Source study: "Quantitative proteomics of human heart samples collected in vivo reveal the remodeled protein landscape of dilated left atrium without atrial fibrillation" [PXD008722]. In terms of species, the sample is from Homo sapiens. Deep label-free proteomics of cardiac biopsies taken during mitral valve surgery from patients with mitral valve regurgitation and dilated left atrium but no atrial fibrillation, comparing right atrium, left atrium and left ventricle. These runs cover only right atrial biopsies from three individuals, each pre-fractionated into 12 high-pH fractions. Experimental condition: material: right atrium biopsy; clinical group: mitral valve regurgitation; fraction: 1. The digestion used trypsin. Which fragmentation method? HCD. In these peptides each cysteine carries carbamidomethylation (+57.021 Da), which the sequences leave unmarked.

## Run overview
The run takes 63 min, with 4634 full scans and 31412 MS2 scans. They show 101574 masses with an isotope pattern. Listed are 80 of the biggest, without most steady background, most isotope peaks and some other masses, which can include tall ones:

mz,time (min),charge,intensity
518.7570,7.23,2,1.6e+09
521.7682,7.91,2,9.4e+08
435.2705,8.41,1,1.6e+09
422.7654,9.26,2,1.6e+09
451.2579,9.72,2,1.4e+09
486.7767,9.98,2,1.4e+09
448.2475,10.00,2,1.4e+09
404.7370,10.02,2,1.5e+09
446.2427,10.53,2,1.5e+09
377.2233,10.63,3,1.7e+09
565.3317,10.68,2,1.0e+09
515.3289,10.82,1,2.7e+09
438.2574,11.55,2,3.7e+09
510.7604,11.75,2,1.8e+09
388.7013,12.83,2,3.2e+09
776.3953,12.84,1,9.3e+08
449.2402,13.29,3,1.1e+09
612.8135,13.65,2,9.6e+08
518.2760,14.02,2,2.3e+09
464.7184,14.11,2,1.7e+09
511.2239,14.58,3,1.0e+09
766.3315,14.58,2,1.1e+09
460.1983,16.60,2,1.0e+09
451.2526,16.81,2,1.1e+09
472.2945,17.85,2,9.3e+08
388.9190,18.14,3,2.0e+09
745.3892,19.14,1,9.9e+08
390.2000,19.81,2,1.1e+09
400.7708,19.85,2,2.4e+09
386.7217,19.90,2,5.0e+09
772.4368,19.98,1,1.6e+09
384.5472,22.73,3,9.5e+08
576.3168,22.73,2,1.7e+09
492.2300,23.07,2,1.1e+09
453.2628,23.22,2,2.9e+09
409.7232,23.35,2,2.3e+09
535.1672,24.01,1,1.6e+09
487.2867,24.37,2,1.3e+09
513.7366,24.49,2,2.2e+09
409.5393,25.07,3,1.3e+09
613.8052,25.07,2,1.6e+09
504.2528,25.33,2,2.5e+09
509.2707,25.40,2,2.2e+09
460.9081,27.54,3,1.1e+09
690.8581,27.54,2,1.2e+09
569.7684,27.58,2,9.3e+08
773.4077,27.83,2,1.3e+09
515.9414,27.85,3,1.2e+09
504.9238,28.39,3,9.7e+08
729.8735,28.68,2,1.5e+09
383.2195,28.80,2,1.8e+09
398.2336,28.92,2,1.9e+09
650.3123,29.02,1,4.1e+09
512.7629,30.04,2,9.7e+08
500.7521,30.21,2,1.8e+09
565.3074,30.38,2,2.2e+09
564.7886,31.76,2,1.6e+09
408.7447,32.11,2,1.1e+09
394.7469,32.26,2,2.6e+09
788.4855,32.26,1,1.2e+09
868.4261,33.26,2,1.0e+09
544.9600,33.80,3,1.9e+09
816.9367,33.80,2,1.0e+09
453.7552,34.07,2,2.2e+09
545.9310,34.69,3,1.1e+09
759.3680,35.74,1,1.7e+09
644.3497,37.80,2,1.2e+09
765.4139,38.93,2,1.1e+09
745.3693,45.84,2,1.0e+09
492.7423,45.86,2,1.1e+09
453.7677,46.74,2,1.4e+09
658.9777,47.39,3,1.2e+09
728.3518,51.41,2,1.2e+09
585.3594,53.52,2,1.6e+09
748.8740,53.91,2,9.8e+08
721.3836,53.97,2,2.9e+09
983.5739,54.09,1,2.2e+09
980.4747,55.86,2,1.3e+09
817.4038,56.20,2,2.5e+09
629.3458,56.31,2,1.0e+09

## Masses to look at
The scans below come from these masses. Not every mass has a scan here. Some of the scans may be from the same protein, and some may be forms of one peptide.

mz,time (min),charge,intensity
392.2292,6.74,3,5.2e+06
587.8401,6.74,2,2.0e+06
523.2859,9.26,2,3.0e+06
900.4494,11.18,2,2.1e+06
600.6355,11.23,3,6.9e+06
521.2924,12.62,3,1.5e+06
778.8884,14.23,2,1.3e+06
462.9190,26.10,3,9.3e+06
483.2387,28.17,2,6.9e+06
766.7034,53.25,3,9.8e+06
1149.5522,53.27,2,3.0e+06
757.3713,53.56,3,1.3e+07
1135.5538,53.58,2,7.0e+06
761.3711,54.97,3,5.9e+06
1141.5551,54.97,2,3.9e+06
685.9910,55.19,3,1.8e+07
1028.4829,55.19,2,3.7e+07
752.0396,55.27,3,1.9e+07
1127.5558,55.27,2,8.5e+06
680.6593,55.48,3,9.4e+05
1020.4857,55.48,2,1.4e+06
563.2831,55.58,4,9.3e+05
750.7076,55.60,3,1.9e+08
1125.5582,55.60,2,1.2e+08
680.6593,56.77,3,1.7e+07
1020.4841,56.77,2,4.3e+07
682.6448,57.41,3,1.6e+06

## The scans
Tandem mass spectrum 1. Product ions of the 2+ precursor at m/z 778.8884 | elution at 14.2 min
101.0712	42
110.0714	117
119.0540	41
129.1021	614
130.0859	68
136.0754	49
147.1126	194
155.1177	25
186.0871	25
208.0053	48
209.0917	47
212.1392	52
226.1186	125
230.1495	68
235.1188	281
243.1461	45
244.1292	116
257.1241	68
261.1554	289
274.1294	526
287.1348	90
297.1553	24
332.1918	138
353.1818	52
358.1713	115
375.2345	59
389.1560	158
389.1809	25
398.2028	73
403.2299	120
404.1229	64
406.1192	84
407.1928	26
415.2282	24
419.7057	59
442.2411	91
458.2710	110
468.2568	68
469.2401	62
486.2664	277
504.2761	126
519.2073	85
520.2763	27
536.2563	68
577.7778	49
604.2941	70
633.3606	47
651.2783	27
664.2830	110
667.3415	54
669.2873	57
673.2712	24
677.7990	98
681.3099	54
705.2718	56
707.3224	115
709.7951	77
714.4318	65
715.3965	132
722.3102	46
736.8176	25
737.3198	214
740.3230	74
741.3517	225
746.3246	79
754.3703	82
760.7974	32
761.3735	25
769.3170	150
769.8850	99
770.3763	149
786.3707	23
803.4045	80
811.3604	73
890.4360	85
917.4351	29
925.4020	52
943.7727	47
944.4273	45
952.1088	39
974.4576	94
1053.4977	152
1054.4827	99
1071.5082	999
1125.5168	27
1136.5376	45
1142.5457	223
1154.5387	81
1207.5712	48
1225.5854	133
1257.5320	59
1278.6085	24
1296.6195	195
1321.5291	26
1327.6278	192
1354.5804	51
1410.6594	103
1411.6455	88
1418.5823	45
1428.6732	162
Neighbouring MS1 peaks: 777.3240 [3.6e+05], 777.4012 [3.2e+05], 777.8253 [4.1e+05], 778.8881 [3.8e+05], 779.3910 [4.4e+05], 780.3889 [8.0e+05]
Annotated peaks: y1 = 147.1126 | y2 = 261.1554 | y3 = 332.1918 | y4 = 403.2299 | y5 = 504.2761 | y6 = 667.3415 | y7 = 754.3703 | y8 = 917.4351 | y9 = 974.4576 | y10 = 1071.5082 | y10++ = 536.2563 | y11 = 1142.5457 | y13 = 1327.6278 | y14 = 1428.6732 | b2 = 230.1495 | b4 = 415.2282 | b5 = 486.2664 | b8 = 803.4045 | b9 = 890.4360 | b10 = 1053.4977 | b11 = 1154.5387 | b11++ = 577.7778 | b12 = 1225.5854 | b13 = 1296.6195 | b14 = 1410.6594 | y1-H2O = 129.1021 | y1-NH3 = 130.0859 | y2-H2O = 243.1461 | y2-NH3 = 244.1292 | y10-NH3 = 1054.4827 | y11-NH3 = 1125.5168 | y14-NH3 = 1411.6455 | b2-H2O = 212.1392 | b4-NH3 = 398.2028 | b5-H2O = 468.2568 | b5-NH3 = 469.2401 | b8-NH3 = 786.3707 | b11-H2O = 1136.5376 | b12-H2O = 1207.5712 | b12-H2O++ = 604.2941 | b13-H2O = 1278.6085 | a5 = 458.2710 | precursor-H2O++ = 769.8850 | precursor-NH3++ = 770.3763 | int GQ = 186.0871 | int APG = 226.1186 | int GQA = 257.1241 | int TGQ = 287.1348 | int QAP = 297.1553 | int TGQA = 358.1713 | int APGY = 389.1809 | int YTAA = 407.1928 | int PGYSYT = 669.2873 | immonium Q = 101.0712 | immonium Y = 136.0754
Rank 1: KTGQAPGYSYTAANK - very high

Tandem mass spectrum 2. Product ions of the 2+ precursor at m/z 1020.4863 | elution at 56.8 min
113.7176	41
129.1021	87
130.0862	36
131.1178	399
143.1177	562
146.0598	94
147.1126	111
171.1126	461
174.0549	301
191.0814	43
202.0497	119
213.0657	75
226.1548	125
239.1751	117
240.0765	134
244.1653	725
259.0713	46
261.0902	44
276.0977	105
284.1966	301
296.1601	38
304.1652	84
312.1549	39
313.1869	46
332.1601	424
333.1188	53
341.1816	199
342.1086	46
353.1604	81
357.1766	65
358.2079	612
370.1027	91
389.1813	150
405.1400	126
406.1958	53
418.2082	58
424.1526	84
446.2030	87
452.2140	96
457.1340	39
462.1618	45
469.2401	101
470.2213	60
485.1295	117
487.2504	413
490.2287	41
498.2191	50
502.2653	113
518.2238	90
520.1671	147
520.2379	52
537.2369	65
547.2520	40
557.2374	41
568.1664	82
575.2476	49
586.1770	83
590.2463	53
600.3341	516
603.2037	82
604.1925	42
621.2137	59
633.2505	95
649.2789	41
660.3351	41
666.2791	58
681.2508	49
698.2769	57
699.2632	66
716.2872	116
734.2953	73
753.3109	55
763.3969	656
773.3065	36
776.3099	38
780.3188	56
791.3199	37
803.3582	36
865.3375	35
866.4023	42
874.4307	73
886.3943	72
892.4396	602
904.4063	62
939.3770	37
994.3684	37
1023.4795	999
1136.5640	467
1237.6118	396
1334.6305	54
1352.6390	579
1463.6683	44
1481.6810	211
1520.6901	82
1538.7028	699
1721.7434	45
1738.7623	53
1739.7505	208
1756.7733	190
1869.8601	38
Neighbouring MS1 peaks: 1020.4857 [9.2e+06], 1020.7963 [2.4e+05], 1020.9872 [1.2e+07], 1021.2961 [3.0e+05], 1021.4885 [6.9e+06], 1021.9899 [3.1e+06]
Annotated peaks: y1 = 147.1126 | y2 = 244.1653 | y3 = 358.2079 | y4 = 487.2504 | y5 = 600.3341 | y6 = 763.3969 | y7 = 892.4396 | y8 = 1023.4795 | y9 = 1136.5640 | y10 = 1237.6118 | y11 = 1352.6390 | y12 = 1481.6810 | y13 = 1538.7028 | y14 = 1756.7733 | y15 = 1869.8601 | b2 = 171.1126 | b3 = 284.1966 | b4 = 502.2653 | b7 = 803.3582 | b8 = 904.4063 | y1-H2O = 129.1021 | y1-NH3 = 130.0862 | y2-H2O = 226.1548 | y3-NH3 = 341.1816 | y4-H2O = 469.2401 | y4-NH3 = 470.2213 | y7-H2O = 874.4307 | y11-H2O = 1334.6305 | y12-H2O = 1463.6683 | y13-H2O = 1520.6901 | y14-H2O = 1738.7623 | y14-NH3 = 1739.7505 | b8-H2O = 886.3943 | a2 = 143.1177 | int ME = 261.0902 | int W[Dioxidation]G = 276.0977 | int IW[Dioxidation]-CO = 304.1652 | int IW[Dioxidation] = 332.1601 | int LEN = 357.1766 | int IW[Dioxidation]G = 389.1813 | int W[Dioxidation]GE = 405.1400 | int EYL = 406.1958 | int MEY = 424.1526 | int IW[Dioxidation]GE = 518.2238 | int W[Dioxidation]GED = 520.1671 | int YLEN = 520.2379 | int LMEY = 537.2369
Rank 1: GIIW[Dioxidation]GEDTLMEYLENPK - high

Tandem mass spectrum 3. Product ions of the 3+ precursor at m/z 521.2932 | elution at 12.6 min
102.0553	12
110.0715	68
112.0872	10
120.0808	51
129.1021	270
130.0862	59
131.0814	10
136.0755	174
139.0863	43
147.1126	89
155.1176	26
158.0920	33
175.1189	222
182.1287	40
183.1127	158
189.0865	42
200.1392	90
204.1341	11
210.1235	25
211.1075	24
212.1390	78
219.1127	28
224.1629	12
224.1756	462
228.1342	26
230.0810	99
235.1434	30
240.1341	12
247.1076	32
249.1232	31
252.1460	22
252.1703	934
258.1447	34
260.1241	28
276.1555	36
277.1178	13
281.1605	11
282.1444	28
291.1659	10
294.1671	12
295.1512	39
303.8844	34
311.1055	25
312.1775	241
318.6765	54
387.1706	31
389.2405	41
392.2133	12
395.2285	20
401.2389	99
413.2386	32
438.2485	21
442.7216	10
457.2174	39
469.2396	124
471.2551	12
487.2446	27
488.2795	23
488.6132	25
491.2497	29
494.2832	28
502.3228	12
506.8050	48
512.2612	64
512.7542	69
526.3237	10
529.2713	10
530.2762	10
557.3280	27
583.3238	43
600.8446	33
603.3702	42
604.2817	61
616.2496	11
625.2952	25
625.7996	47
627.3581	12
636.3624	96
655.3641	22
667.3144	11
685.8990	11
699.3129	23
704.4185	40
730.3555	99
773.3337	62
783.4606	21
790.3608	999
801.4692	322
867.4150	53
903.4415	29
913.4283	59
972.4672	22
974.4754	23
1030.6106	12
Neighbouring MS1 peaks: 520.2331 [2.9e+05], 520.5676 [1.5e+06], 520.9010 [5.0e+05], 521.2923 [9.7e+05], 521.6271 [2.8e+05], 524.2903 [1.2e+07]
Annotated peaks: none
Rank 1: no reliable match

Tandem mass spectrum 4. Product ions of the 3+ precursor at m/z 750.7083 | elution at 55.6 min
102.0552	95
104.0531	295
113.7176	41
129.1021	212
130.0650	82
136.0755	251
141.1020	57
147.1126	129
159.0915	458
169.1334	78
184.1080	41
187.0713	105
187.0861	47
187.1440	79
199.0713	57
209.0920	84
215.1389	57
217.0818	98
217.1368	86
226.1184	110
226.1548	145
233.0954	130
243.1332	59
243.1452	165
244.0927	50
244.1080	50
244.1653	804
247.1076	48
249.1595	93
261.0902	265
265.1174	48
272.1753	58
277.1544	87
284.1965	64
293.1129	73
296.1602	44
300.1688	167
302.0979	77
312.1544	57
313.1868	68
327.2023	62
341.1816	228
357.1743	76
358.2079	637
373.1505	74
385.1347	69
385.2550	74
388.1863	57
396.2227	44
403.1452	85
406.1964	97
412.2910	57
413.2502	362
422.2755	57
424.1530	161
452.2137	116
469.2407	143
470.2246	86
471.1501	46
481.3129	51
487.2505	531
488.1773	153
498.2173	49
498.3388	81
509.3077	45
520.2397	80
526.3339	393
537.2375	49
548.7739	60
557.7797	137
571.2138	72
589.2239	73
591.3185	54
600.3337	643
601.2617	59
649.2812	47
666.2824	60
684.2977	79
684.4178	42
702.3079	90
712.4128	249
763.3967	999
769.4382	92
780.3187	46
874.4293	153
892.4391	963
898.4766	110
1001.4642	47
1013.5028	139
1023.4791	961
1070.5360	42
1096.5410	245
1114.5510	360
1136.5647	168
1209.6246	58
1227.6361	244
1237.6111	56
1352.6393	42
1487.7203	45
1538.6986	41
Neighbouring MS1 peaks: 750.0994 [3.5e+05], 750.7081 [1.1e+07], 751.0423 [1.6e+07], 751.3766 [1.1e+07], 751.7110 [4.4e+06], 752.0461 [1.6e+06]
Compared with scan 2, this peptide measures about 210.15 Da heavier. Shared peaks include that scan's y5, y6, y7, y8, y9, y10, y11 and y13. Moved by the same mass: that scan's b4 to 712.4128 (b6 here), b7 to 1013.5028 (b9 here), b8 to 1114.5510 (b10 here).
Annotated peaks: y1 = 147.1126 | y2 = 244.1653 | y3 = 358.2079 | y4 = 487.2505 | y5 = 600.3337 | y6 = 763.3967 | y7 = 892.4391 | y8 = 1023.4791 | y9 = 1136.5647 | y10 = 1237.6111 | y11 = 1352.6393 | y13 = 1538.6986 | b2 = 243.1452 | b3 = 300.1688 | b4 = 413.2502 | b5 = 526.3339 | b6 = 712.4128 | b7 = 769.4382 | b8 = 898.4766 | b9 = 1013.5028 | b10 = 1114.5510 | b10++ = 557.7797 | b11 = 1227.6361 | b13 = 1487.7203 | y1-H2O = 129.1021 | y2-H2O = 226.1548 | y3-NH3 = 341.1816 | y4-H2O = 469.2407 | y4-NH3 = 470.2246 | y7-H2O = 874.4293 | b2-NH3 = 226.1184 | b4-NH3 = 396.2227 | b5-NH3 = 509.3077 | b10-H2O = 1096.5410 | b10-H2O++ = 548.7739 | b11-H2O = 1209.6246 | a4 = 385.2550 | a5 = 498.3388 | a6 = 684.4178 | int GE = 187.0713 | int TL-CO = 187.1440 | int DT-H2O = 199.0713 | int TL = 215.1389 | int DT = 217.0818 | int ME-CO = 233.0954 | int LE = 243.1332 | int EN = 244.0927 | int WG = 244.1080 | int YL-CO = 249.1595 | int ME = 261.0902 | int EY-CO = 265.1174 | int YL = 277.1544 | int GII = 284.1965 | int EY = 293.1129 | int GED = 302.0979 | int LEN = 357.1743 | int WGE = 373.1505 | int EYL-H2O = 388.1863 | int GEDT = 403.1452 | int EYL = 406.1964 | int KGII = 412.2910 | int MEY = 424.1530 | int WGED = 488.1773 | int YLEN = 520.2397 | int LMEY = 537.2375 | immonium E = 102.0552 | immonium M = 104.0531 | immonium Y = 136.0755 | immonium W = 159.0915
Rank 1: NKGIIWGEDTLMEYLENPK - very high

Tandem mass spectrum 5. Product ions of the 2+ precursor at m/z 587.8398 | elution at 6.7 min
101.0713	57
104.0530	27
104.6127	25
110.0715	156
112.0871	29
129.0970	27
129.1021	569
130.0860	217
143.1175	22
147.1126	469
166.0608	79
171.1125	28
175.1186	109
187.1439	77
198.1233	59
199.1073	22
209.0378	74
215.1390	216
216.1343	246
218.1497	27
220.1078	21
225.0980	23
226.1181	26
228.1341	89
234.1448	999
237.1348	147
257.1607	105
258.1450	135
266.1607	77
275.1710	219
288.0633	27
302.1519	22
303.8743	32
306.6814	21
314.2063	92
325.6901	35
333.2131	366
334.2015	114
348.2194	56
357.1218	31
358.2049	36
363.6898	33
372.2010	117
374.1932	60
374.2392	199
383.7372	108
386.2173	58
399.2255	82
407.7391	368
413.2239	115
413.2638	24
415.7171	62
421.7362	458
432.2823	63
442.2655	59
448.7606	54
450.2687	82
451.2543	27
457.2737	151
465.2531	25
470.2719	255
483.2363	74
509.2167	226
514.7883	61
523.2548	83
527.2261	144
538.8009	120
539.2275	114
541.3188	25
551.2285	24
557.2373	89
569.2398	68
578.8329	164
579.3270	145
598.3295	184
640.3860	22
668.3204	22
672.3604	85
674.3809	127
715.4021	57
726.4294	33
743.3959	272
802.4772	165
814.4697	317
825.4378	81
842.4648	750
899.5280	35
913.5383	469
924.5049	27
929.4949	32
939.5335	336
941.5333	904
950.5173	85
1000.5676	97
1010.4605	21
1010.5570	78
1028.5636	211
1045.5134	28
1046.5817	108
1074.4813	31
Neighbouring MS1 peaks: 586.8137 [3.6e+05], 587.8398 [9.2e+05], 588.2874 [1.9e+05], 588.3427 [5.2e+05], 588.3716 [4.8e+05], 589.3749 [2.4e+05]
Annotated peaks: y1 = 147.1126 | y2 = 234.1448 | y3 = 333.2131 | y4 = 432.2823 | b3 = 413.2638 | b4 = 541.3188 | b5 = 672.3604 | b6 = 743.3959 | b6++ = 372.2010 | b7 = 842.4648 | b7++ = 421.7362 | b8 = 941.5333 | b9 = 1028.5636 | b9++ = 514.7883 | y1-H2O = 129.1021 | y1-NH3 = 130.0860 | y2-H2O = 216.1343 | y9-H2O = 1000.5676 | b6-NH3++ = 363.6898 | b7-NH3 = 825.4378 | b7-NH3++ = 413.2239 | b8-NH3 = 924.5049 | b9-H2O = 1010.5570 | a6 = 715.4021 | a7 = 814.4697 | a8 = 913.5383 | precursor-H2O++ = 578.8329 | precursor-NH3++ = 579.3270 | int AV-CO = 143.1175 | int AV = 171.1125 | int KQ = 257.1607 | int MAV = 302.1519 | immonium Q = 101.0713 | immonium M = 104.0530 | immonium R-NH3 = 112.0871
Rank 1: RKQQMAVVSK - very high

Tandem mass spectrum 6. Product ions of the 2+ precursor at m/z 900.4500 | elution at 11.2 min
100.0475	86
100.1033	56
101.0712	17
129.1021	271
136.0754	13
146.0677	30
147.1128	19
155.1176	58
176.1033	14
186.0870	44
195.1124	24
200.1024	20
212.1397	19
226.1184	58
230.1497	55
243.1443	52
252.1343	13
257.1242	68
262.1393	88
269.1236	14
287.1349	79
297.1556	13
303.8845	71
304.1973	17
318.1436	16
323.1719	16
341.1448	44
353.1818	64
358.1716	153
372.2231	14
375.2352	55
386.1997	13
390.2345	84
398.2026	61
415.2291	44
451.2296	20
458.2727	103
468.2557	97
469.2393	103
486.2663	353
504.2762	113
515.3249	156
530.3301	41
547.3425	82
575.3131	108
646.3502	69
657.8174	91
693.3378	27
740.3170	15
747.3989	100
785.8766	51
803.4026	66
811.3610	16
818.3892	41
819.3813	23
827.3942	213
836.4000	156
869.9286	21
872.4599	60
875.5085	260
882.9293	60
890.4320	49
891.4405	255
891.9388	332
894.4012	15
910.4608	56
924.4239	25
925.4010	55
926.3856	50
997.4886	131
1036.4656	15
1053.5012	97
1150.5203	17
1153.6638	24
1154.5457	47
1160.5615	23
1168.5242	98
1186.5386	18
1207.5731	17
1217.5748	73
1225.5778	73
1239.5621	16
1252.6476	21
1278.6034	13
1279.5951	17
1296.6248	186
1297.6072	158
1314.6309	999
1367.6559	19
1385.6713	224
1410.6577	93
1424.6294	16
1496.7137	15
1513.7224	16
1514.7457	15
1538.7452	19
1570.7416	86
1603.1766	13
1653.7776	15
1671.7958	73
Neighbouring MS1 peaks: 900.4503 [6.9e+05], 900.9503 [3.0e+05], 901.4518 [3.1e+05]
Relative to scan 1, this peptide measures about 243.12 Da heavier. The peaks in common include that scan's b8, b9, b10, b11, b12, b13, b14 and y1. Shifted by that mass: that scan's y2 to 504.2762 (y4 here), y3 to 575.3131 (y5 here), y4 to 646.3502 (y6 here), y5 to 747.3989 (y7 here), y6 to 910.4608 (y8 here).
Annotated peaks: y1 = 147.1128 | y2 = 262.1393 | y3 = 390.2345 | y4 = 504.2762 | y5 = 575.3131 | y6 = 646.3502 | y7 = 747.3989 | y8 = 910.4608 | y9 = 997.4886 | y10 = 1160.5615 | y11 = 1217.5748 | y12 = 1314.6309 | y12++ = 657.8174 | y13 = 1385.6713 | y13++ = 693.3378 | y14 = 1513.7224 | y15 = 1570.7416 | y15++ = 785.8766 | y16 = 1671.7958 | y16++ = 836.4000 | b2 = 230.1497 | b4 = 415.2291 | b5 = 486.2663 | b8 = 803.4026 | b9 = 890.4320 | b10 = 1053.5012 | b11 = 1154.5457 | b12 = 1225.5778 | b13 = 1296.6248 | b14 = 1410.6577 | b15 = 1538.7452 | b16 = 1653.7776 | b16++ = 827.3942 | y1-H2O = 129.1021 | y3-H2O = 372.2231 | y12-NH3 = 1297.6072 | y13-H2O = 1367.6559 | b2-H2O = 212.1397 | b4-NH3 = 398.2026 | b5-H2O = 468.2557 | b5-NH3 = 469.2393 | b10-NH3 = 1036.4656 | b12-H2O = 1207.5731 | b13-H2O = 1278.6034 | b13-NH3 = 1279.5951 | b16-H2O++ = 818.3892 | a5 = 458.2727 | precursor-H2O++ = 891.4405 | precursor-NH3++ = 891.9388 | int GQ = 186.0870 | int QA = 200.1024 | int APG = 226.1184 | int NK = 243.1443 | int GQA = 257.1242 | int TGQ-H2O = 269.1236 | int TGQ = 287.1349 | int QAP = 297.1556 | int PGY = 318.1436 | int NKN[Deamidated] = 358.1716 | immonium Q = 101.0712 | immonium Y = 136.0754
Rank 1: KTGQAPGYSYTAANKN[Deamidated]K - very high

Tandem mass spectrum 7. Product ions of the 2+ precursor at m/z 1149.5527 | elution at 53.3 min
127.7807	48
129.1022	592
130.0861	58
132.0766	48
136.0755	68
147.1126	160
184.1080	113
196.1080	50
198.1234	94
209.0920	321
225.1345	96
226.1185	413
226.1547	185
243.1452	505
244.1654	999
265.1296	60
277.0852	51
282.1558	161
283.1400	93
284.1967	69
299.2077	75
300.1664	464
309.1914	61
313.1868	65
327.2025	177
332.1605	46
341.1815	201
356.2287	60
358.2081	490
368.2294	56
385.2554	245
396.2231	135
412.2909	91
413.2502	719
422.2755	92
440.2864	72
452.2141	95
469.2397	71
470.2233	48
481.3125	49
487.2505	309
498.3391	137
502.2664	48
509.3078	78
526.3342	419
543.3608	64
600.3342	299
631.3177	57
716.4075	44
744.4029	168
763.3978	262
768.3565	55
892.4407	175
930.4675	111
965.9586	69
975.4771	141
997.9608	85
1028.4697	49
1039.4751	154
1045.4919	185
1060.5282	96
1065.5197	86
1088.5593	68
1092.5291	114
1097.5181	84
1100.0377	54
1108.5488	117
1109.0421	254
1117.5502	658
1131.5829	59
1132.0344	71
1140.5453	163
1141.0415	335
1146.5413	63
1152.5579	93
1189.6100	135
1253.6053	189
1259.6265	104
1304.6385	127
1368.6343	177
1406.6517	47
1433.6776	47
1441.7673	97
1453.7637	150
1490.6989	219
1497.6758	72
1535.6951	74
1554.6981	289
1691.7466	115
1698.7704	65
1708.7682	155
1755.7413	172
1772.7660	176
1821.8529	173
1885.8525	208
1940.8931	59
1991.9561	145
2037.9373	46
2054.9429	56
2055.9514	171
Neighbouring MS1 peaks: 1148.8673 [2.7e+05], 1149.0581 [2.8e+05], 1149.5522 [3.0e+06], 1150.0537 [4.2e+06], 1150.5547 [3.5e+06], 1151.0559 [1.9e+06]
Compared with scan 4, this peptide measures about 47.99 Da heavier. Shared peaks include that scan's b5, y1, y2, y3, y4, y5, y6 and y7. Shifted by that mass: scan 4's b13 to 1535.6951.
Annotated peaks: y1 = 147.1126 | y2 = 244.1654 | y3 = 358.2081 | y4 = 487.2505 | y5 = 600.3342 | y6 = 763.3978 | y7 = 892.4407 | y8 = 1039.4751 | y9 = 1152.5579 | y10 = 1253.6053 | y11 = 1368.6343 | y12 = 1497.6758 | y13 = 1554.6981 | y14 = 1772.7660 | y15 = 1885.8525 | y17 = 2055.9514 | y18++ = 1092.5291 | b2 = 243.1452 | b3 = 300.1664 | b4 = 413.2502 | b5 = 526.3342 | b6 = 744.4029 | b8 = 930.4675 | b9 = 1045.4919 | b10 = 1146.5413 | b11 = 1259.6265 | b12 = 1406.6517 | b13 = 1535.6951 | b13++ = 768.3565 | b14 = 1698.7704 | b16 = 1940.8931 | b17 = 2054.9429 | y1-H2O = 129.1022 | y1-NH3 = 130.0861 | y2-H2O = 226.1547 | y3-NH3 = 341.1815 | y4-H2O = 469.2397 | y4-NH3 = 470.2233 | y8-CH4SO = 975.4771 | y9-CH4SO = 1088.5593 | y10-CH4SO = 1189.6100 | y11-CH4SO = 1304.6385 | y12-CH4SO = 1433.6776 | y13-CH4SO = 1490.6989 | y14-CH4SO = 1708.7682 | y14-NH3 = 1755.7413 | y15-CH4SO = 1821.8529 | y17-CH4SO = 1991.9561 | y18-CH4SO++ = 1060.5282 | b2-H2O = 225.1345 | b2-NH3 = 226.1185 | b3-H2O = 282.1558 | b3-NH3 = 283.1400 | b4-NH3 = 396.2231 | b5-NH3 = 509.3078 | a4 = 385.2554 | a5 = 498.3391 | a6 = 716.4075 | precursor-CH4SO++ = 1117.5502 | precursor-H2O++ = 1140.5453 | precursor-NH3++ = 1141.0415 | int M[Oxidation]E = 277.0852 | int GII = 284.1967 | int KGI = 299.2077 | int IW[Dioxidation] = 332.1605 | int KGII = 412.2909 | int GIIW[Dioxidation] = 502.2664 | immonium Y = 136.0755
Rank 1: NKGIIW[Dioxidation]GEDTLM[Oxidation]EYLENPK - high

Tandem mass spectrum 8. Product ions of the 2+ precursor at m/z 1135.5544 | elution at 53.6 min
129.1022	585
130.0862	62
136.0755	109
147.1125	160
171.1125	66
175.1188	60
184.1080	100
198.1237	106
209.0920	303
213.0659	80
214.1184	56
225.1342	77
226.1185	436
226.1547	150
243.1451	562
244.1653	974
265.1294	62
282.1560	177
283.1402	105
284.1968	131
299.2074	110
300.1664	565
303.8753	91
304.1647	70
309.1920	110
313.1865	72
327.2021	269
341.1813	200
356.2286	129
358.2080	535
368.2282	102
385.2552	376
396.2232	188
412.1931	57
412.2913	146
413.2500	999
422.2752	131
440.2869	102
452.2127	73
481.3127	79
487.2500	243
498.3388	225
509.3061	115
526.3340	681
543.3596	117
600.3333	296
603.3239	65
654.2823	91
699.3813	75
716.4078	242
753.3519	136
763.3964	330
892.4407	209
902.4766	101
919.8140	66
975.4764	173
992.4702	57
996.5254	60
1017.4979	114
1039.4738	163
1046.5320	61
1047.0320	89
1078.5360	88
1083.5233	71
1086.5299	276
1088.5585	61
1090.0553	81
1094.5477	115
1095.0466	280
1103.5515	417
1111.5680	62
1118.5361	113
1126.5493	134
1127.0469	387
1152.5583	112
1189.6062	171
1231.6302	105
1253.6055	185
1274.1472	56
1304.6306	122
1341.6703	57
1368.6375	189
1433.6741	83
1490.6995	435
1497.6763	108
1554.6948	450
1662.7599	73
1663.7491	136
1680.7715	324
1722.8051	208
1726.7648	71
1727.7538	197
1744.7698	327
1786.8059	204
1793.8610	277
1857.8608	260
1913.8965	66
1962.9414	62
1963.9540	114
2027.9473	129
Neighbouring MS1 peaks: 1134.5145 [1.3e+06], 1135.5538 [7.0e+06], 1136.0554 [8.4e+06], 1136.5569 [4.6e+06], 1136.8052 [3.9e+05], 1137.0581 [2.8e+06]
Against scan 4, this peptide measures about 19.99 Da heavier. Shared peaks include that scan's b5, y1, y2, y3, y4, y5, y6 and y7.
Annotated peaks: y1 = 147.1125 | y2 = 244.1653 | y3 = 358.2080 | y4 = 487.2500 | y5 = 600.3333 | y6 = 763.3964 | y7 = 892.4407 | y8 = 1039.4738 | y9 = 1152.5583 | y10 = 1253.6055 | y11 = 1368.6375 | y12 = 1497.6763 | y13 = 1554.6948 | y14 = 1744.7698 | y15 = 1857.8608 | y17 = 2027.9473 | y18++ = 1078.5360 | b2 = 243.1451 | b3 = 300.1664 | b4 = 413.2500 | b5 = 526.3340 | b6 = 716.4078 | b8 = 902.4766 | b9 = 1017.4979 | b10 = 1118.5361 | b11 = 1231.6302 | y1-H2O = 129.1022 | y1-NH3 = 130.0862 | y2-H2O = 226.1547 | y3-NH3 = 341.1813 | y8-CH4SO = 975.4764 | y9-CH4SO = 1088.5585 | y10-CH4SO = 1189.6062 | y11-CH4SO = 1304.6306 | y12-CH4SO = 1433.6741 | y13-CH4SO = 1490.6995 | y14-CH4SO = 1680.7715 | y14-H2O = 1726.7648 | y14-NH3 = 1727.7538 | y15-CH4SO = 1793.8610 | y17-CH4SO = 1963.9540 | y18-CH4SO++ = 1046.5320 | b2-H2O = 225.1342 | b2-NH3 = 226.1185 | b3-H2O = 282.1560 | b3-NH3 = 283.1402 | b4-NH3 = 396.2232 | b5-NH3 = 509.3061 | b6-NH3 = 699.3813 | b17-CH4SO = 1962.9414 | a4 = 385.2552 | a5 = 498.3388 | precursor-CH4SO++ = 1103.5515 | precursor-H2O++ = 1126.5493 | precursor-NH3++ = 1127.0469 | int GI = 171.1125 | int GII = 284.1968 | int KGI = 299.2074 | int IW[Trp->Kynurenin] = 304.1647 | int KGII = 412.2913 | immonium Y = 136.0755 | y18-CH4SO++ isotope = 1047.0320
Rank 1: NKGIIW[Trp->Kynurenin]GEDTLM[Oxidation]EYLENPK - high

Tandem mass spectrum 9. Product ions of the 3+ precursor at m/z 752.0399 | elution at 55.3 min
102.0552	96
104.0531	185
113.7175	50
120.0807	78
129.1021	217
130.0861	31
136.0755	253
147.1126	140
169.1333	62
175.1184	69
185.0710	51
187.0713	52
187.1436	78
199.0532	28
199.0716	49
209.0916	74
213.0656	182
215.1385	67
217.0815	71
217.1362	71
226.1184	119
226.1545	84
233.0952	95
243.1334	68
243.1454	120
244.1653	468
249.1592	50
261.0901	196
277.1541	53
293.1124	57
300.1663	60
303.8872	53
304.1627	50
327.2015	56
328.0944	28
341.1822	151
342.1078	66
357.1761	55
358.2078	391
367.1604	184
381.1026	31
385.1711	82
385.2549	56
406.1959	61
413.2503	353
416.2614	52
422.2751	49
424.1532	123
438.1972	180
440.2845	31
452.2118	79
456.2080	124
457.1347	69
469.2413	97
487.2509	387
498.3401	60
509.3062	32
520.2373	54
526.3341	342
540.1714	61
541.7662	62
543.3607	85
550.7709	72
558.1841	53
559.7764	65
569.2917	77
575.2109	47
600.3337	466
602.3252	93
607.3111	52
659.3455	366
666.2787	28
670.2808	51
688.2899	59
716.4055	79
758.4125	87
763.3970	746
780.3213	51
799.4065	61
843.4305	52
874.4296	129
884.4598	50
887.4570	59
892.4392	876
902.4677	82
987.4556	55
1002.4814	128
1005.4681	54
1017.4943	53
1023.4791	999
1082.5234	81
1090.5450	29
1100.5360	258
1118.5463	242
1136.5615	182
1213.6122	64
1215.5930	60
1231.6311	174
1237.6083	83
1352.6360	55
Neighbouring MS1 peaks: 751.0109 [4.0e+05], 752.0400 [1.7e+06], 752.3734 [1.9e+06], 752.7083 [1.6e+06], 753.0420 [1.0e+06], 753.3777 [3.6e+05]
Against scan 4, this peptide measures about 3.99 Da heavier. Shared peaks include scan 4's y4, y5, y6, y7, y8, y9, y10 and y11. Shifted by that mass, divided by the ion's charge: scan 4's b6 to 716.4055, b8 to 902.4677, b9 to 1017.4943, b10 to 1118.5463, b10++ to 559.7764.
Annotated peaks: y1 = 147.1126 | y2 = 244.1653 | y3 = 358.2078 | y4 = 487.2509 | y5 = 600.3337 | y6 = 763.3970 | y7 = 892.4392 | y8 = 1023.4791 | y9 = 1136.5615 | y10 = 1237.6083 | y11 = 1352.6360 | b2 = 243.1454 | b3 = 300.1663 | b4 = 413.2503 | b5 = 526.3341 | b6 = 716.4055 | b8 = 902.4677 | b9 = 1017.4943 | b10 = 1118.5463 | b10++ = 559.7764 | b11 = 1231.6311 | y1-H2O = 129.1021 | y1-NH3 = 130.0861 | y2-H2O = 226.1545 | y3-NH3 = 341.1822 | y4-H2O = 469.2413 | y7-H2O = 874.4296 | y8-H2O = 1005.4681 | b2-NH3 = 226.1184 | b5-NH3 = 509.3062 | b8-H2O = 884.4598 | b10-H2O = 1100.5360 | b10-H2O++ = 550.7709 | b11-H2O = 1213.6122 | b11-H2O++ = 607.3111 | a4 = 385.2549 | a5 = 498.3401 | a10 = 1090.5450 | int GE = 187.0713 | int TL-CO = 187.1436 | int DT-H2O = 199.0716 | int TL = 215.1385 | int DT = 217.0815 | int ME-CO = 233.0952 | int LE = 243.1334 | int YL-CO = 249.1592 | int ME = 261.0901 | int YL = 277.1541 | int EY = 293.1124 | int IW[Trp->Kynurenin] = 304.1627 | int LEN = 357.1761 | int EYL = 406.1959 | int MEY = 424.1532 | int YLEN = 520.2373 | immonium E = 102.0552 | immonium M = 104.0531 | immonium Y = 136.0755
Rank 1: NKGIIW[Trp->Kynurenin]GEDTLMEYLENPK - high

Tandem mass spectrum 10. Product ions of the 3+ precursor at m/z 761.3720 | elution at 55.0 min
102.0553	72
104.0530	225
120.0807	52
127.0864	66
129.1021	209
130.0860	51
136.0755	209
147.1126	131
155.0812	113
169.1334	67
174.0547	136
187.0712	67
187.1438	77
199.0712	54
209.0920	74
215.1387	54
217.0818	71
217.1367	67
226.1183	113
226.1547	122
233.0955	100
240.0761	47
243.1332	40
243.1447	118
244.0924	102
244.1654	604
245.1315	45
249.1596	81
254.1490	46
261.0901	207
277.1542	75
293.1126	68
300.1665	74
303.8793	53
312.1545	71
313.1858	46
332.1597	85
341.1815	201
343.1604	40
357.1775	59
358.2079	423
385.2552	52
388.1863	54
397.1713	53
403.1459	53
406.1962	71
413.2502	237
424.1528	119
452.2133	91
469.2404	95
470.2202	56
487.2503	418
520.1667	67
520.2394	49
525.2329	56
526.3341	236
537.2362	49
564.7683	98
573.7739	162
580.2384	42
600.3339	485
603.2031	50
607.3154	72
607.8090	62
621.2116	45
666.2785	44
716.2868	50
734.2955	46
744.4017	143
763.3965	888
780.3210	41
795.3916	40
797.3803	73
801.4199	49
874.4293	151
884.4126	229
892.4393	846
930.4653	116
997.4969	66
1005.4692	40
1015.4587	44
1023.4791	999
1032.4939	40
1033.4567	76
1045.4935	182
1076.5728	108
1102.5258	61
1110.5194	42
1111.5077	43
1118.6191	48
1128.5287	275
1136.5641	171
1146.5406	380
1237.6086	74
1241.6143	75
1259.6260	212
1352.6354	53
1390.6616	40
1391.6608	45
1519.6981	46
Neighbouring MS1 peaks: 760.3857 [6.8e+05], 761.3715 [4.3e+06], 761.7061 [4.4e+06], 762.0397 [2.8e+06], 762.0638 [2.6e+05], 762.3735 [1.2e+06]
Compared with scan 7, this peptide measures about 16.00 Da lighter. Shared peaks include that scan's b11, y1, y2, y3, y4, y5, y6 and y7. Shifted by that mass: scan 7's b12 to 1390.6616, b13 to 1519.6981, y8 to 1023.4791, y9 to 1136.5641, y10 to 1237.6086.
Annotated peaks: y1 = 147.1126 | y2 = 244.1654 | y3 = 358.2079 | y4 = 487.2503 | y5 = 600.3339 | y6 = 763.3965 | y7 = 892.4393 | y8 = 1023.4791 | y9 = 1136.5641 | y10 = 1237.6086 | y11 = 1352.6354 | b2 = 243.1447 | b3 = 300.1665 | b4 = 413.2502 | b5 = 526.3341 | b6 = 744.4017 | b7 = 801.4199 | b8 = 930.4653 | b9 = 1045.4935 | b10 = 1146.5406 | b10++ = 573.7739 | b11 = 1259.6260 | b12 = 1390.6616 | b13 = 1519.6981 | y1-H2O = 129.1021 | y1-NH3 = 130.0860 | y2-H2O = 226.1547 | y3-NH3 = 341.1815 | y4-H2O = 469.2404 | y4-NH3 = 470.2202 | y7-H2O = 874.4293 | y8-H2O = 1005.4692 | b2-NH3 = 226.1183 | b10-H2O = 1128.5287 | b10-H2O++ = 564.7683 | b11-H2O = 1241.6143 | a4 = 385.2552 | int GE = 187.0712 | int TL-CO = 187.1438 | int DT-H2O = 199.0712 | int TL = 215.1387 | int DT = 217.0818 | int LM-CO = 217.1367 | int ME-CO = 233.0955 | int LE = 243.1332 | int EN = 244.0924 | int LM = 245.1315 | int YL-CO = 249.1596 | int ME = 261.0901 | int YL = 277.1542 | int EY = 293.1126 | int IW[Dioxidation] = 332.1597 | int LEN = 357.1775 | int EYL-H2O = 388.1863 | int GEDT = 403.1459 | int EYL = 406.1962 | int MEY = 424.1528 | int W[Dioxidation]GED = 520.1667 | int YLEN = 520.2394 | int LMEY = 537.2362 | immonium E = 102.0553 | immonium M = 104.0530 | immonium Y = 136.0755 | b12 isotope = 1391.6608
Rank 1: NKGIIW[Dioxidation]GEDTLMEYLENPK - high

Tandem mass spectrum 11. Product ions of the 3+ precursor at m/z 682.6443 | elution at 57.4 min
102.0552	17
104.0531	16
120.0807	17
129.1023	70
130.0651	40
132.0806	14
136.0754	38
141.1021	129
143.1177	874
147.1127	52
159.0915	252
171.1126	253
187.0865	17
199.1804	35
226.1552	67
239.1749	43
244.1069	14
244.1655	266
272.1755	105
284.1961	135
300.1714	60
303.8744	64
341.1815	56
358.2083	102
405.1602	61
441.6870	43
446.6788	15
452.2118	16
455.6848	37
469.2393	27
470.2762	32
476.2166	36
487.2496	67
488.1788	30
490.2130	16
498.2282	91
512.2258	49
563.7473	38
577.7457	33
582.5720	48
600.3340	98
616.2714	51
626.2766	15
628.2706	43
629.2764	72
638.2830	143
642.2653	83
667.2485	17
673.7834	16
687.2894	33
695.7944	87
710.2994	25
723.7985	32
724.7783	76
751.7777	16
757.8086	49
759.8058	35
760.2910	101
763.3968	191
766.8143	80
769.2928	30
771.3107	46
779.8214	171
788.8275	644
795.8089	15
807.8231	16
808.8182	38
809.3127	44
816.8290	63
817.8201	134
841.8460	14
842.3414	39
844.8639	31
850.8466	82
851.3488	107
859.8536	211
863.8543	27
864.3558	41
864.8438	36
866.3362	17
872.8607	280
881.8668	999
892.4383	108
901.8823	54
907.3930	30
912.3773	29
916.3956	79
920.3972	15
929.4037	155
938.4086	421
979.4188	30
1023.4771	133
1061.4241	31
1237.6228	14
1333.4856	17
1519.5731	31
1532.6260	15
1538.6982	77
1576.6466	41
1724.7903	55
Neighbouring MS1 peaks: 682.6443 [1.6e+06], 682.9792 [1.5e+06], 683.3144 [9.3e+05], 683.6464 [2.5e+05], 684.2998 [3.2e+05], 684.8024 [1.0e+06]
Relative to scan 2, the neutral mass is about 5.95 Da heavier. Recurring here: scan 2's y1, y2, y3, y4, y5, y6, y7 and y8. Moved by the same mass: that scan's b7 to 809.3127.
Annotated peaks: y1 = 147.1127 | y2 = 244.1655 | y3 = 358.2083 | y4 = 487.2496 | y5 = 600.3340 | y6 = 763.3968 | y7 = 892.4383 | y8 = 1023.4771 | y11++ = 695.7944 | y13 = 1576.6466 | y13++ = 788.8275 | y14++ = 881.8668 | y15++ = 938.4086 | b2 = 171.1126 | b3 = 284.1961 | b4 = 470.2762 | b7 = 809.3127 | y1-H2O = 129.1023 | y2-H2O = 226.1552 | y3-NH3 = 341.1815 | y4-H2O = 469.2393 | y13-H2O++ = 779.8214 | y14-H2O++ = 872.8607 | y15-H2O++ = 929.4037 | a2 = 143.1177 | int WG = 244.1069 | int IW-CO = 272.1755 | int IW = 300.1714 | immonium E = 102.0552 | immonium M = 104.0531 | immonium Y = 136.0754 | immonium W = 159.0915
Rank 1: GIIWGEDTLMEYLENPK + a calcium ion in place of two protons (+37.947 Da) (site open) - high

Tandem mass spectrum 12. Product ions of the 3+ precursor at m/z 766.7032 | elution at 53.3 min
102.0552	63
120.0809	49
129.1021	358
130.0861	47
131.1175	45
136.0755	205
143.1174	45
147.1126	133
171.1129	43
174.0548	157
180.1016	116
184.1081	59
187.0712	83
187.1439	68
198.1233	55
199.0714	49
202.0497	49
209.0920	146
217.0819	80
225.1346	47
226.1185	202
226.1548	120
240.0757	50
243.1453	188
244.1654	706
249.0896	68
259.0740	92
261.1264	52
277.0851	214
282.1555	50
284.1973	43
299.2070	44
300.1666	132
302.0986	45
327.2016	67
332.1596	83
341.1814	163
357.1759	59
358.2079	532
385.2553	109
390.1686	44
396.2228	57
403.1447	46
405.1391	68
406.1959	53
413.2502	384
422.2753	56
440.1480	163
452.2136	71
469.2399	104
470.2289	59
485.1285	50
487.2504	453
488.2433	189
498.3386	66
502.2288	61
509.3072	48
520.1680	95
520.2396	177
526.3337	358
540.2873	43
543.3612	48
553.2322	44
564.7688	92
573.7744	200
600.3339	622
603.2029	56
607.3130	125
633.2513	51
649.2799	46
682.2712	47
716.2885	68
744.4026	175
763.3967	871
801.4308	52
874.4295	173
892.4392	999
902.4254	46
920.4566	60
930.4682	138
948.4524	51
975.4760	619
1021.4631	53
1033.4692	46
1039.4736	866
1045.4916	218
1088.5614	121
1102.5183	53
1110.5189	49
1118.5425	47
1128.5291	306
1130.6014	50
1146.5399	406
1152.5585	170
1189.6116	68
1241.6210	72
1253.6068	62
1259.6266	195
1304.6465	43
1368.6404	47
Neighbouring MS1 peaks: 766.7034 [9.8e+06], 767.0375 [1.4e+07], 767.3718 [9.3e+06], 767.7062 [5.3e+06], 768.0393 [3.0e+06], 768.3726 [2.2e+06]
The same neutral mass as scan 7, at another charge and at about the same time. Recurring here: scan 7's y4, y5, y6, y7, y8, y9, y10 and y11.
Annotated peaks: y1 = 147.1126 | y2 = 244.1654 | y3 = 358.2079 | y4 = 487.2504 | y5 = 600.3339 | y6 = 763.3967 | y7 = 892.4392 | y8 = 1039.4736 | y8++ = 520.2396 | y9 = 1152.5585 | y10 = 1253.6068 | y11 = 1368.6404 | b2 = 243.1453 | b3 = 300.1666 | b4 = 413.2502 | b5 = 526.3337 | b6 = 744.4026 | b7 = 801.4308 | b8 = 930.4682 | b9 = 1045.4916 | b10 = 1146.5399 | b10++ = 573.7744 | b11 = 1259.6266 | y1-H2O = 129.1021 | y1-NH3 = 130.0861 | y2-H2O = 226.1548 | y3-NH3 = 341.1814 | y4-H2O = 469.2399 | y4-NH3 = 470.2289 | y7-H2O = 874.4295 | y8-CH4SO = 975.4760 | y8-H2O = 1021.4631 | y8-CH4SO++ = 488.2433 | y9-CH4SO = 1088.5614 | y10-CH4SO = 1189.6116 | b2-H2O = 225.1346 | b2-NH3 = 226.1185 | b3-H2O = 282.1555 | b4-NH3 = 396.2228 | b4-H2O++ = 198.1233 | b5-NH3 = 509.3072 | b10-H2O = 1128.5291 | b10-H2O++ = 564.7688 | b11-H2O = 1241.6210 | a4 = 385.2553 | a5 = 498.3386 | a10 = 1118.5425 | int GI-CO = 143.1174 | int GI = 171.1129 | int GE = 187.0712 | int DT-H2O = 199.0714 | int DT = 217.0819 | int M[Oxidation]E-CO = 249.0896 | int M[Oxidation]E-H2O = 259.0740 | int LM[Oxidation] = 261.1264 | int M[Oxidation]E = 277.0851 | int GII = 284.1973 | int KGI = 299.2070 | int GED = 302.0986 | int IW[Dioxidation] = 332.1596 | int LEN = 357.1759 | int LM[Oxidation]E = 390.1686 | int GEDT = 403.1447 | int W[Dioxidation]GE = 405.1391 | int EYL = 406.1959 | int M[Oxidation]EY = 440.1480 | int W[Dioxidation]GED = 520.1680 | int LM[Oxidation]EY = 553.2322 | immonium E = 102.0552 | immonium Y = 136.0755
Rank 1: NKGIIW[Dioxidation]GEDTLM[Oxidation]EYLENPK - high

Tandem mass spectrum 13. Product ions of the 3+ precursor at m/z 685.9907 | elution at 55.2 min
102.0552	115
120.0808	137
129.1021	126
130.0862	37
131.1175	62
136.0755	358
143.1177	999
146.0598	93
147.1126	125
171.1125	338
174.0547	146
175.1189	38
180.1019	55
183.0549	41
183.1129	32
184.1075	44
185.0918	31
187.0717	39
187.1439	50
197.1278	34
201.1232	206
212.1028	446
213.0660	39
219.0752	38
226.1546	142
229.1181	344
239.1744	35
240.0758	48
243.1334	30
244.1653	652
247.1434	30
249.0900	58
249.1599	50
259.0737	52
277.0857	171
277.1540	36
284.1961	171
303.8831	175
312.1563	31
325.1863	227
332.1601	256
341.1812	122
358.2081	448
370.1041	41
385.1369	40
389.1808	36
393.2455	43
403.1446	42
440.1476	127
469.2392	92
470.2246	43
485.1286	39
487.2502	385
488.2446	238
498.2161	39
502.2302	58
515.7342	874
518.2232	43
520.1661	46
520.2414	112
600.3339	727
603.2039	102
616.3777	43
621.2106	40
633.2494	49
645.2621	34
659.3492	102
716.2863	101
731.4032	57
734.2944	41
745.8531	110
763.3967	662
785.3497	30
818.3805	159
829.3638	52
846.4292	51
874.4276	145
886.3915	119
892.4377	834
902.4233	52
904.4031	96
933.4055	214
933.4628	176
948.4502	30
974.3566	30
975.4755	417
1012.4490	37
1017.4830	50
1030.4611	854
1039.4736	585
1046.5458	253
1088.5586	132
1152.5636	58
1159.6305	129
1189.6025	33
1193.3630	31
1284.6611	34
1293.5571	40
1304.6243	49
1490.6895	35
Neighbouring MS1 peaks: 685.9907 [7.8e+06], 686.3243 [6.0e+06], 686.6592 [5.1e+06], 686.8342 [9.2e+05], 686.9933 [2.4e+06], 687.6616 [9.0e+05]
Compared with scan 2, the neutral mass is about 15.99 Da heavier. The peaks in common include that scan's b8, y1, y2, y3, y4, y5, y6 and y7. Shifted by that mass: that scan's y8 to 1039.4736, y9 to 1152.5636.
Annotated peaks: y1 = 147.1126 | y2 = 244.1653 | y3 = 358.2081 | y4 = 487.2502 | y5 = 600.3339 | y6 = 763.3967 | y7 = 892.4377 | y8 = 1039.4736 | y8++ = 520.2414 | y9 = 1152.5636 | b2 = 171.1125 | b3 = 284.1961 | b8 = 904.4031 | b9 = 1017.4830 | b11 = 1293.5571 | y1-H2O = 129.1021 | y1-NH3 = 130.0862 | y2-H2O = 226.1546 | y3-NH3 = 341.1812 | y4-H2O = 469.2392 | y4-NH3 = 470.2246 | y7-H2O = 874.4276 | y8-CH4SO = 975.4755 | y8-CH4SO++ = 488.2446 | y9-CH4SO = 1088.5586 | y10-CH4SO = 1189.6025 | y13-CH4SO = 1490.6895 | b7-H2O = 785.3497 | b8-H2O = 886.3915 | a2 = 143.1177 | int NP-CO = 184.1075 | int GE = 187.0717 | int NP = 212.1028 | int LE = 243.1334 | int M[Oxidation]E-CO = 249.0900 | int YL-CO = 249.1599 | int M[Oxidation]E-H2O = 259.0737 | int M[Oxidation]E = 277.0857 | int YL = 277.1540 | int IW[Dioxidation] = 332.1601 | int IW[Dioxidation]G = 389.1808 | int GEDT = 403.1446 | int M[Oxidation]EY = 440.1476 | int IW[Dioxidation]GE = 518.2232 | int W[Dioxidation]GED = 520.1661 | immonium E = 102.0552 | immonium Y = 136.0755
Rank 1: GIIW[Dioxidation]GEDTLM[Oxidation]EYLENPK - high

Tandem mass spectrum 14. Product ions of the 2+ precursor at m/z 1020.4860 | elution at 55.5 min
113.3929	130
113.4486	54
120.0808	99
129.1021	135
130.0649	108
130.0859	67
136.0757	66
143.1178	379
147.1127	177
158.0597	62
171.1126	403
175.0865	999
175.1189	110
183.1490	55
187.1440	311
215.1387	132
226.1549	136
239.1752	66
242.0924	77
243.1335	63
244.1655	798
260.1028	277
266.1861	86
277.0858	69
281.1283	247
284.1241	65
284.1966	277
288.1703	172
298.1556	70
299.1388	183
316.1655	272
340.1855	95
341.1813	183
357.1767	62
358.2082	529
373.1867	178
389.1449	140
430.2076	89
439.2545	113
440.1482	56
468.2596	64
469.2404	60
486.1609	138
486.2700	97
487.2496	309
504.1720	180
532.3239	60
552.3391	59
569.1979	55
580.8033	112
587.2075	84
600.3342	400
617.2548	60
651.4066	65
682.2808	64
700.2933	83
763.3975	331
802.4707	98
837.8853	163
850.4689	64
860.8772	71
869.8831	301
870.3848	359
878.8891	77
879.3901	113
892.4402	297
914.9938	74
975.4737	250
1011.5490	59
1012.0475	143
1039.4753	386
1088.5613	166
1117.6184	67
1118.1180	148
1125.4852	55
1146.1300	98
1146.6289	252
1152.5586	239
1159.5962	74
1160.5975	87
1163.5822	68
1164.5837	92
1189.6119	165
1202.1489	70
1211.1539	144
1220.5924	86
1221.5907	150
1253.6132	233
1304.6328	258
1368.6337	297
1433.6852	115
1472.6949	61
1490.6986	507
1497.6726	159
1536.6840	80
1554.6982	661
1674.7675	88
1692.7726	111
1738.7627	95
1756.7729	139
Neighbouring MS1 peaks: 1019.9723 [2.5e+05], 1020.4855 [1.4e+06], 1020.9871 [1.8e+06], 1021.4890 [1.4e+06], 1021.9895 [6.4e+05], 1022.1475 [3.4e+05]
Compared with scan 13, the neutral mass is about 15.99 Da lighter. Shared peaks include that scan's y2, y3, y4, y5, y6, y7, y8 and y9.
Annotated peaks: y1 = 147.1127 | y2 = 244.1655 | y3 = 358.2082 | y4 = 487.2496 | y5 = 600.3342 | y6 = 763.3975 | y7 = 892.4402 | y8 = 1039.4753 | y9 = 1152.5586 | y10 = 1253.6132 | y11 = 1368.6337 | y12 = 1497.6726 | y13 = 1554.6982 | y14 = 1756.7729 | y14++ = 878.8891 | b2 = 171.1126 | b3 = 284.1966 | b4 = 486.2700 | y1-H2O = 129.1021 | y1-NH3 = 130.0859 | y2-H2O = 226.1549 | y3-NH3 = 341.1813 | y4-H2O = 469.2404 | y8-CH4SO = 975.4737 | y9-CH4SO = 1088.5613 | y10-CH4SO = 1189.6119 | y11-CH4SO = 1304.6328 | y12-CH4SO = 1433.6852 | y13-CH4SO = 1490.6986 | y13-H2O = 1536.6840 | y14-CH4SO = 1692.7726 | y14-H2O = 1738.7627 | y14-H2O++ = 869.8831 | b3-H2O = 266.1861 | b4-H2O = 468.2596 | a2 = 143.1178 | int TL-CO = 187.1440 | int TL = 215.1387 | int LE = 243.1335 | int W[Oxidation]G = 260.1028 | int M[Oxidation]E = 277.0858 | int IW[Oxidation]-CO = 288.1703 | int IW[Oxidation] = 316.1655 | int LEN = 357.1767 | int IW[Oxidation]G = 373.1867 | int W[Oxidation]GE = 389.1449 | int M[Oxidation]EY = 440.1482 | int W[Oxidation]GED = 504.1720 | immonium Y = 136.0757 | y14-H2O++ isotope = 870.3848 | y14++ isotope = 879.3901
Rank 1: GIIW[Oxidation]GEDTLM[Oxidation]EYLENPK - high

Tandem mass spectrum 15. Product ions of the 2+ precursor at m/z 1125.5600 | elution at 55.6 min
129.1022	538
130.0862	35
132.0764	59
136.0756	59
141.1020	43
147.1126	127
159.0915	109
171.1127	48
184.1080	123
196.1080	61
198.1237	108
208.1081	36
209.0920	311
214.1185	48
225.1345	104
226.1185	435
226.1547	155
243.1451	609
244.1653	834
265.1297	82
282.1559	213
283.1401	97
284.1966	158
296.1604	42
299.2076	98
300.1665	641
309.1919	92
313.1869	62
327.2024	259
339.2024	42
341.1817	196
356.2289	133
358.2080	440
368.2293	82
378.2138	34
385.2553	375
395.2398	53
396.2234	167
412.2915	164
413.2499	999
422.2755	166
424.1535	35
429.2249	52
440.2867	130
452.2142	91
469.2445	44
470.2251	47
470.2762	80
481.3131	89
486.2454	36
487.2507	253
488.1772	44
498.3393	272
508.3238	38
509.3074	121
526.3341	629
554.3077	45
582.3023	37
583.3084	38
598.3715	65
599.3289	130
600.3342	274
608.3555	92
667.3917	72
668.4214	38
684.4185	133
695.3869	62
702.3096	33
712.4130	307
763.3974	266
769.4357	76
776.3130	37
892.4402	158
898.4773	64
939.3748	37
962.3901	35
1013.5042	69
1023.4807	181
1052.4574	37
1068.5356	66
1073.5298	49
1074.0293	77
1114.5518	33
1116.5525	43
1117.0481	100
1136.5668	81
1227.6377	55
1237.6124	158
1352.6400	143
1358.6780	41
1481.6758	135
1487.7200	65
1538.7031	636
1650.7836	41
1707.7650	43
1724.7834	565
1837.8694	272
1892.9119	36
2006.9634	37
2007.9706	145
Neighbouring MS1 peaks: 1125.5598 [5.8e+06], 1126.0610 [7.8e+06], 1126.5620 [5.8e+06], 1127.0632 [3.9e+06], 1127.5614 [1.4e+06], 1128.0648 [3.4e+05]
The same neutral mass as scan 4, in a different charge state and at about the same time. The peaks in common include scan 4's y5, y6, y7, y8, y9, y10, y11 and y13.
Annotated peaks: y1 = 147.1126 | y2 = 244.1653 | y3 = 358.2080 | y4 = 487.2507 | y5 = 600.3342 | y6 = 763.3974 | y7 = 892.4402 | y8 = 1023.4807 | y9 = 1136.5668 | y10 = 1237.6124 | y11 = 1352.6400 | y12 = 1481.6758 | y13 = 1538.7031 | y14 = 1724.7834 | y15 = 1837.8694 | y17 = 2007.9706 | y18++ = 1068.5356 | b2 = 243.1451 | b3 = 300.1665 | b4 = 413.2499 | b5 = 526.3341 | b6 = 712.4130 | b7 = 769.4357 | b8 = 898.4773 | b9 = 1013.5042 | b10 = 1114.5518 | b11 = 1227.6377 | b12 = 1358.6780 | b13 = 1487.7200 | b14 = 1650.7836 | b16 = 1892.9119 | b17 = 2006.9634 | y1-H2O = 129.1022 | y1-NH3 = 130.0862 | y2-H2O = 226.1547 | y3-NH3 = 341.1817 | y4-H2O = 469.2445 | y4-NH3 = 470.2251 | y5-NH3 = 583.3084 | y14-NH3 = 1707.7650 | b2-H2O = 225.1345 | b2-NH3 = 226.1185 | b3-H2O = 282.1559 | b3-NH3 = 283.1401 | b4-H2O = 395.2398 | b4-NH3 = 396.2234 | b5-H2O = 508.3238 | b5-NH3 = 509.3074 | b6-NH3 = 695.3869 | a4 = 385.2553 | a5 = 498.3393 | a6 = 684.4185 | precursor-H2O++ = 1116.5525 | precursor-NH3++ = 1117.0481 | int GI = 171.1127 | int GII = 284.1966 | int KGI = 299.2076 | int KGII = 412.2915 | int MEY = 424.1535 | int GIIW = 470.2762 | int WGED = 488.1772 | immonium Y = 136.0756 | immonium W = 159.0915
Rank 1: NKGIIWGEDTLMEYLENPK - very high

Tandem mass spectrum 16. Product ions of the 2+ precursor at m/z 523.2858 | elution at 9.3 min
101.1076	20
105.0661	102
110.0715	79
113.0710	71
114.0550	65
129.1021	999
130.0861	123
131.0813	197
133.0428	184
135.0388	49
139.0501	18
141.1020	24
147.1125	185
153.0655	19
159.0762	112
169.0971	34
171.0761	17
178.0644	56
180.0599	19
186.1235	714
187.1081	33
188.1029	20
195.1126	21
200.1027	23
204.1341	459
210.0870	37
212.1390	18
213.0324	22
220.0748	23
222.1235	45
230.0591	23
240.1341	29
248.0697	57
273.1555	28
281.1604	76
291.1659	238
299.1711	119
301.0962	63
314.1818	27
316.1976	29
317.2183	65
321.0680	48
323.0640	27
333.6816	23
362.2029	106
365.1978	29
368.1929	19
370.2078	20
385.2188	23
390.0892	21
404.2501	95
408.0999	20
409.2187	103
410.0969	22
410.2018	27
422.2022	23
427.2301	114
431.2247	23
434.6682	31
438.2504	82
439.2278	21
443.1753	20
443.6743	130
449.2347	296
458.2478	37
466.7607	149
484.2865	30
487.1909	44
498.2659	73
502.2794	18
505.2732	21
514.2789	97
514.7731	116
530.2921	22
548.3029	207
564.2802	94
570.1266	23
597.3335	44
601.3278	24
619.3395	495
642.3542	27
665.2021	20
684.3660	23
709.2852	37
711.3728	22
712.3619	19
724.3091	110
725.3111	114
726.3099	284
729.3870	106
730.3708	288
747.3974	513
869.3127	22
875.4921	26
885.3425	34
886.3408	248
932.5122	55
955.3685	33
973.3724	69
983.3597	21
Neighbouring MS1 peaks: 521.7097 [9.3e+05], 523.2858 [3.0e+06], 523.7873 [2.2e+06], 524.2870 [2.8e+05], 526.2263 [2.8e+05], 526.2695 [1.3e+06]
Annotated peaks: y1 = 147.1125 | y2 = 204.1341 | y3 = 291.1659 | y4 = 362.2029 | y5 = 449.2347 | y6 = 548.3029 | y7 = 619.3395 | y8 = 747.3974 | y9 = 875.4921 | y9++ = 438.2504 | y10 = 932.5122 | y10++ = 466.7607 | b1 = 114.0550 | b2 = 171.0761 | b3 = 299.1711 | b4 = 427.2301 | b5 = 498.2659 | b6 = 597.3335 | b7 = 684.3660 | y1-H2O = 129.1021 | y1-NH3 = 130.0861 | y2-H2O = 186.1235 | y2-NH3 = 187.1081 | y3-H2O = 273.1555 | y5-H2O = 431.2247 | y6-H2O = 530.2921 | y7-H2O = 601.3278 | y8-H2O = 729.3870 | y8-NH3 = 730.3708 | y8-H2O++ = 365.1978 | y10-NH3++ = 458.2478 | b2-H2O = 153.0655 | b3-H2O = 281.1604 | b4-H2O = 409.2187 | b4-NH3 = 410.2018 | b7-H2O++ = 333.6816 | precursor-H2O++ = 514.2789 | precursor-NH3++ = 514.7731 | int QA = 200.1027 | int GKQ = 314.1818 | int GKQA = 385.2188 | immonium K = 101.1076
Rank 1: [Acetyl]-AGKQAVSASGK - very high
Probable second peptide in the scan: ASCCCSLGK (2+), giving b2 = 159.0762 | y3 = 317.2183 | y4 = 404.2501 | y5 = 564.2802 | y6 = 724.3091

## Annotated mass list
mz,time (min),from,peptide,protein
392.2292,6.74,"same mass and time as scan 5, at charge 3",RKQQMAVVSK,AMT
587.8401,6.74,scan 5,RKQQMAVVSK,AMT
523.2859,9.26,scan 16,[Acetyl]-AGKQAVSASGK,UQCRB
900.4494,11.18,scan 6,KTGQAPGYSYTAANKN[Deamidated]K,CYCS
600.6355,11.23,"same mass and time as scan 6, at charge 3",KTGQAPGYSYTAANKN[Deamidated]K,CYCS
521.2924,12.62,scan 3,not assigned,-
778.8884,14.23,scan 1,KTGQAPGYSYTAANK,CYCS
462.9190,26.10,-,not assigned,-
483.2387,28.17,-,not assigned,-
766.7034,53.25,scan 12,NKGIIW[Dioxidation]GEDTLM[Oxidation]EYLENPK,CYCS
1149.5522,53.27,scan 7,NKGIIW[Dioxidation]GEDTLM[Oxidation]EYLENPK,CYCS
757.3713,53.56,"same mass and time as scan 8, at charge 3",NKGIIW[Trp->Kynurenin]GEDTLM[Oxidation]EYLENPK,CYCS
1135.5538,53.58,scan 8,NKGIIW[Trp->Kynurenin]GEDTLM[Oxidation]EYLENPK,CYCS
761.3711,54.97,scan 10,NKGIIW[Dioxidation]GEDTLMEYLENPK,CYCS
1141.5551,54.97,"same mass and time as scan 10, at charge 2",NKGIIW[Dioxidation]GEDTLMEYLENPK,CYCS
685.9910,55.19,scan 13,GIIW[Dioxidation]GEDTLM[Oxidation]EYLENPK,CYCS
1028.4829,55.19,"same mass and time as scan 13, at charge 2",GIIW[Dioxidation]GEDTLM[Oxidation]EYLENPK,CYCS
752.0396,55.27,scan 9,NKGIIW[Trp->Kynurenin]GEDTLMEYLENPK,CYCS
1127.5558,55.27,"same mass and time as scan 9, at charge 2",NKGIIW[Trp->Kynurenin]GEDTLMEYLENPK,CYCS
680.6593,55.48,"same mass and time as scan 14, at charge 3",GIIW[Oxidation]GEDTLM[Oxidation]EYLENPK,CYCS
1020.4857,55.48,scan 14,GIIW[Oxidation]GEDTLM[Oxidation]EYLENPK,CYCS
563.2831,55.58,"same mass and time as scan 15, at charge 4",NKGIIWGEDTLMEYLENPK,CYCS
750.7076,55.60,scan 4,NKGIIWGEDTLMEYLENPK,CYCS
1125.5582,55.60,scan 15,NKGIIWGEDTLMEYLENPK,CYCS
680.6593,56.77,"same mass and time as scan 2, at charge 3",GIIW[Dioxidation]GEDTLMEYLENPK,CYCS
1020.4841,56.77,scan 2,GIIW[Dioxidation]GEDTLMEYLENPK,CYCS
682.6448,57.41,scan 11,GIIWGEDTLMEYLENPK with a calcium ion in place of two protons (+37.947 Da) (unlocalised),CYCS

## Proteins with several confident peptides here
- Scans 1, 2, 4, 6, 7, 8, 9, 10, 11, 12, 13, 14 and 15: 4 peptides of Cytochrome c (CYCS, P99999). These scans cover residues 40-73 of its 105 residues.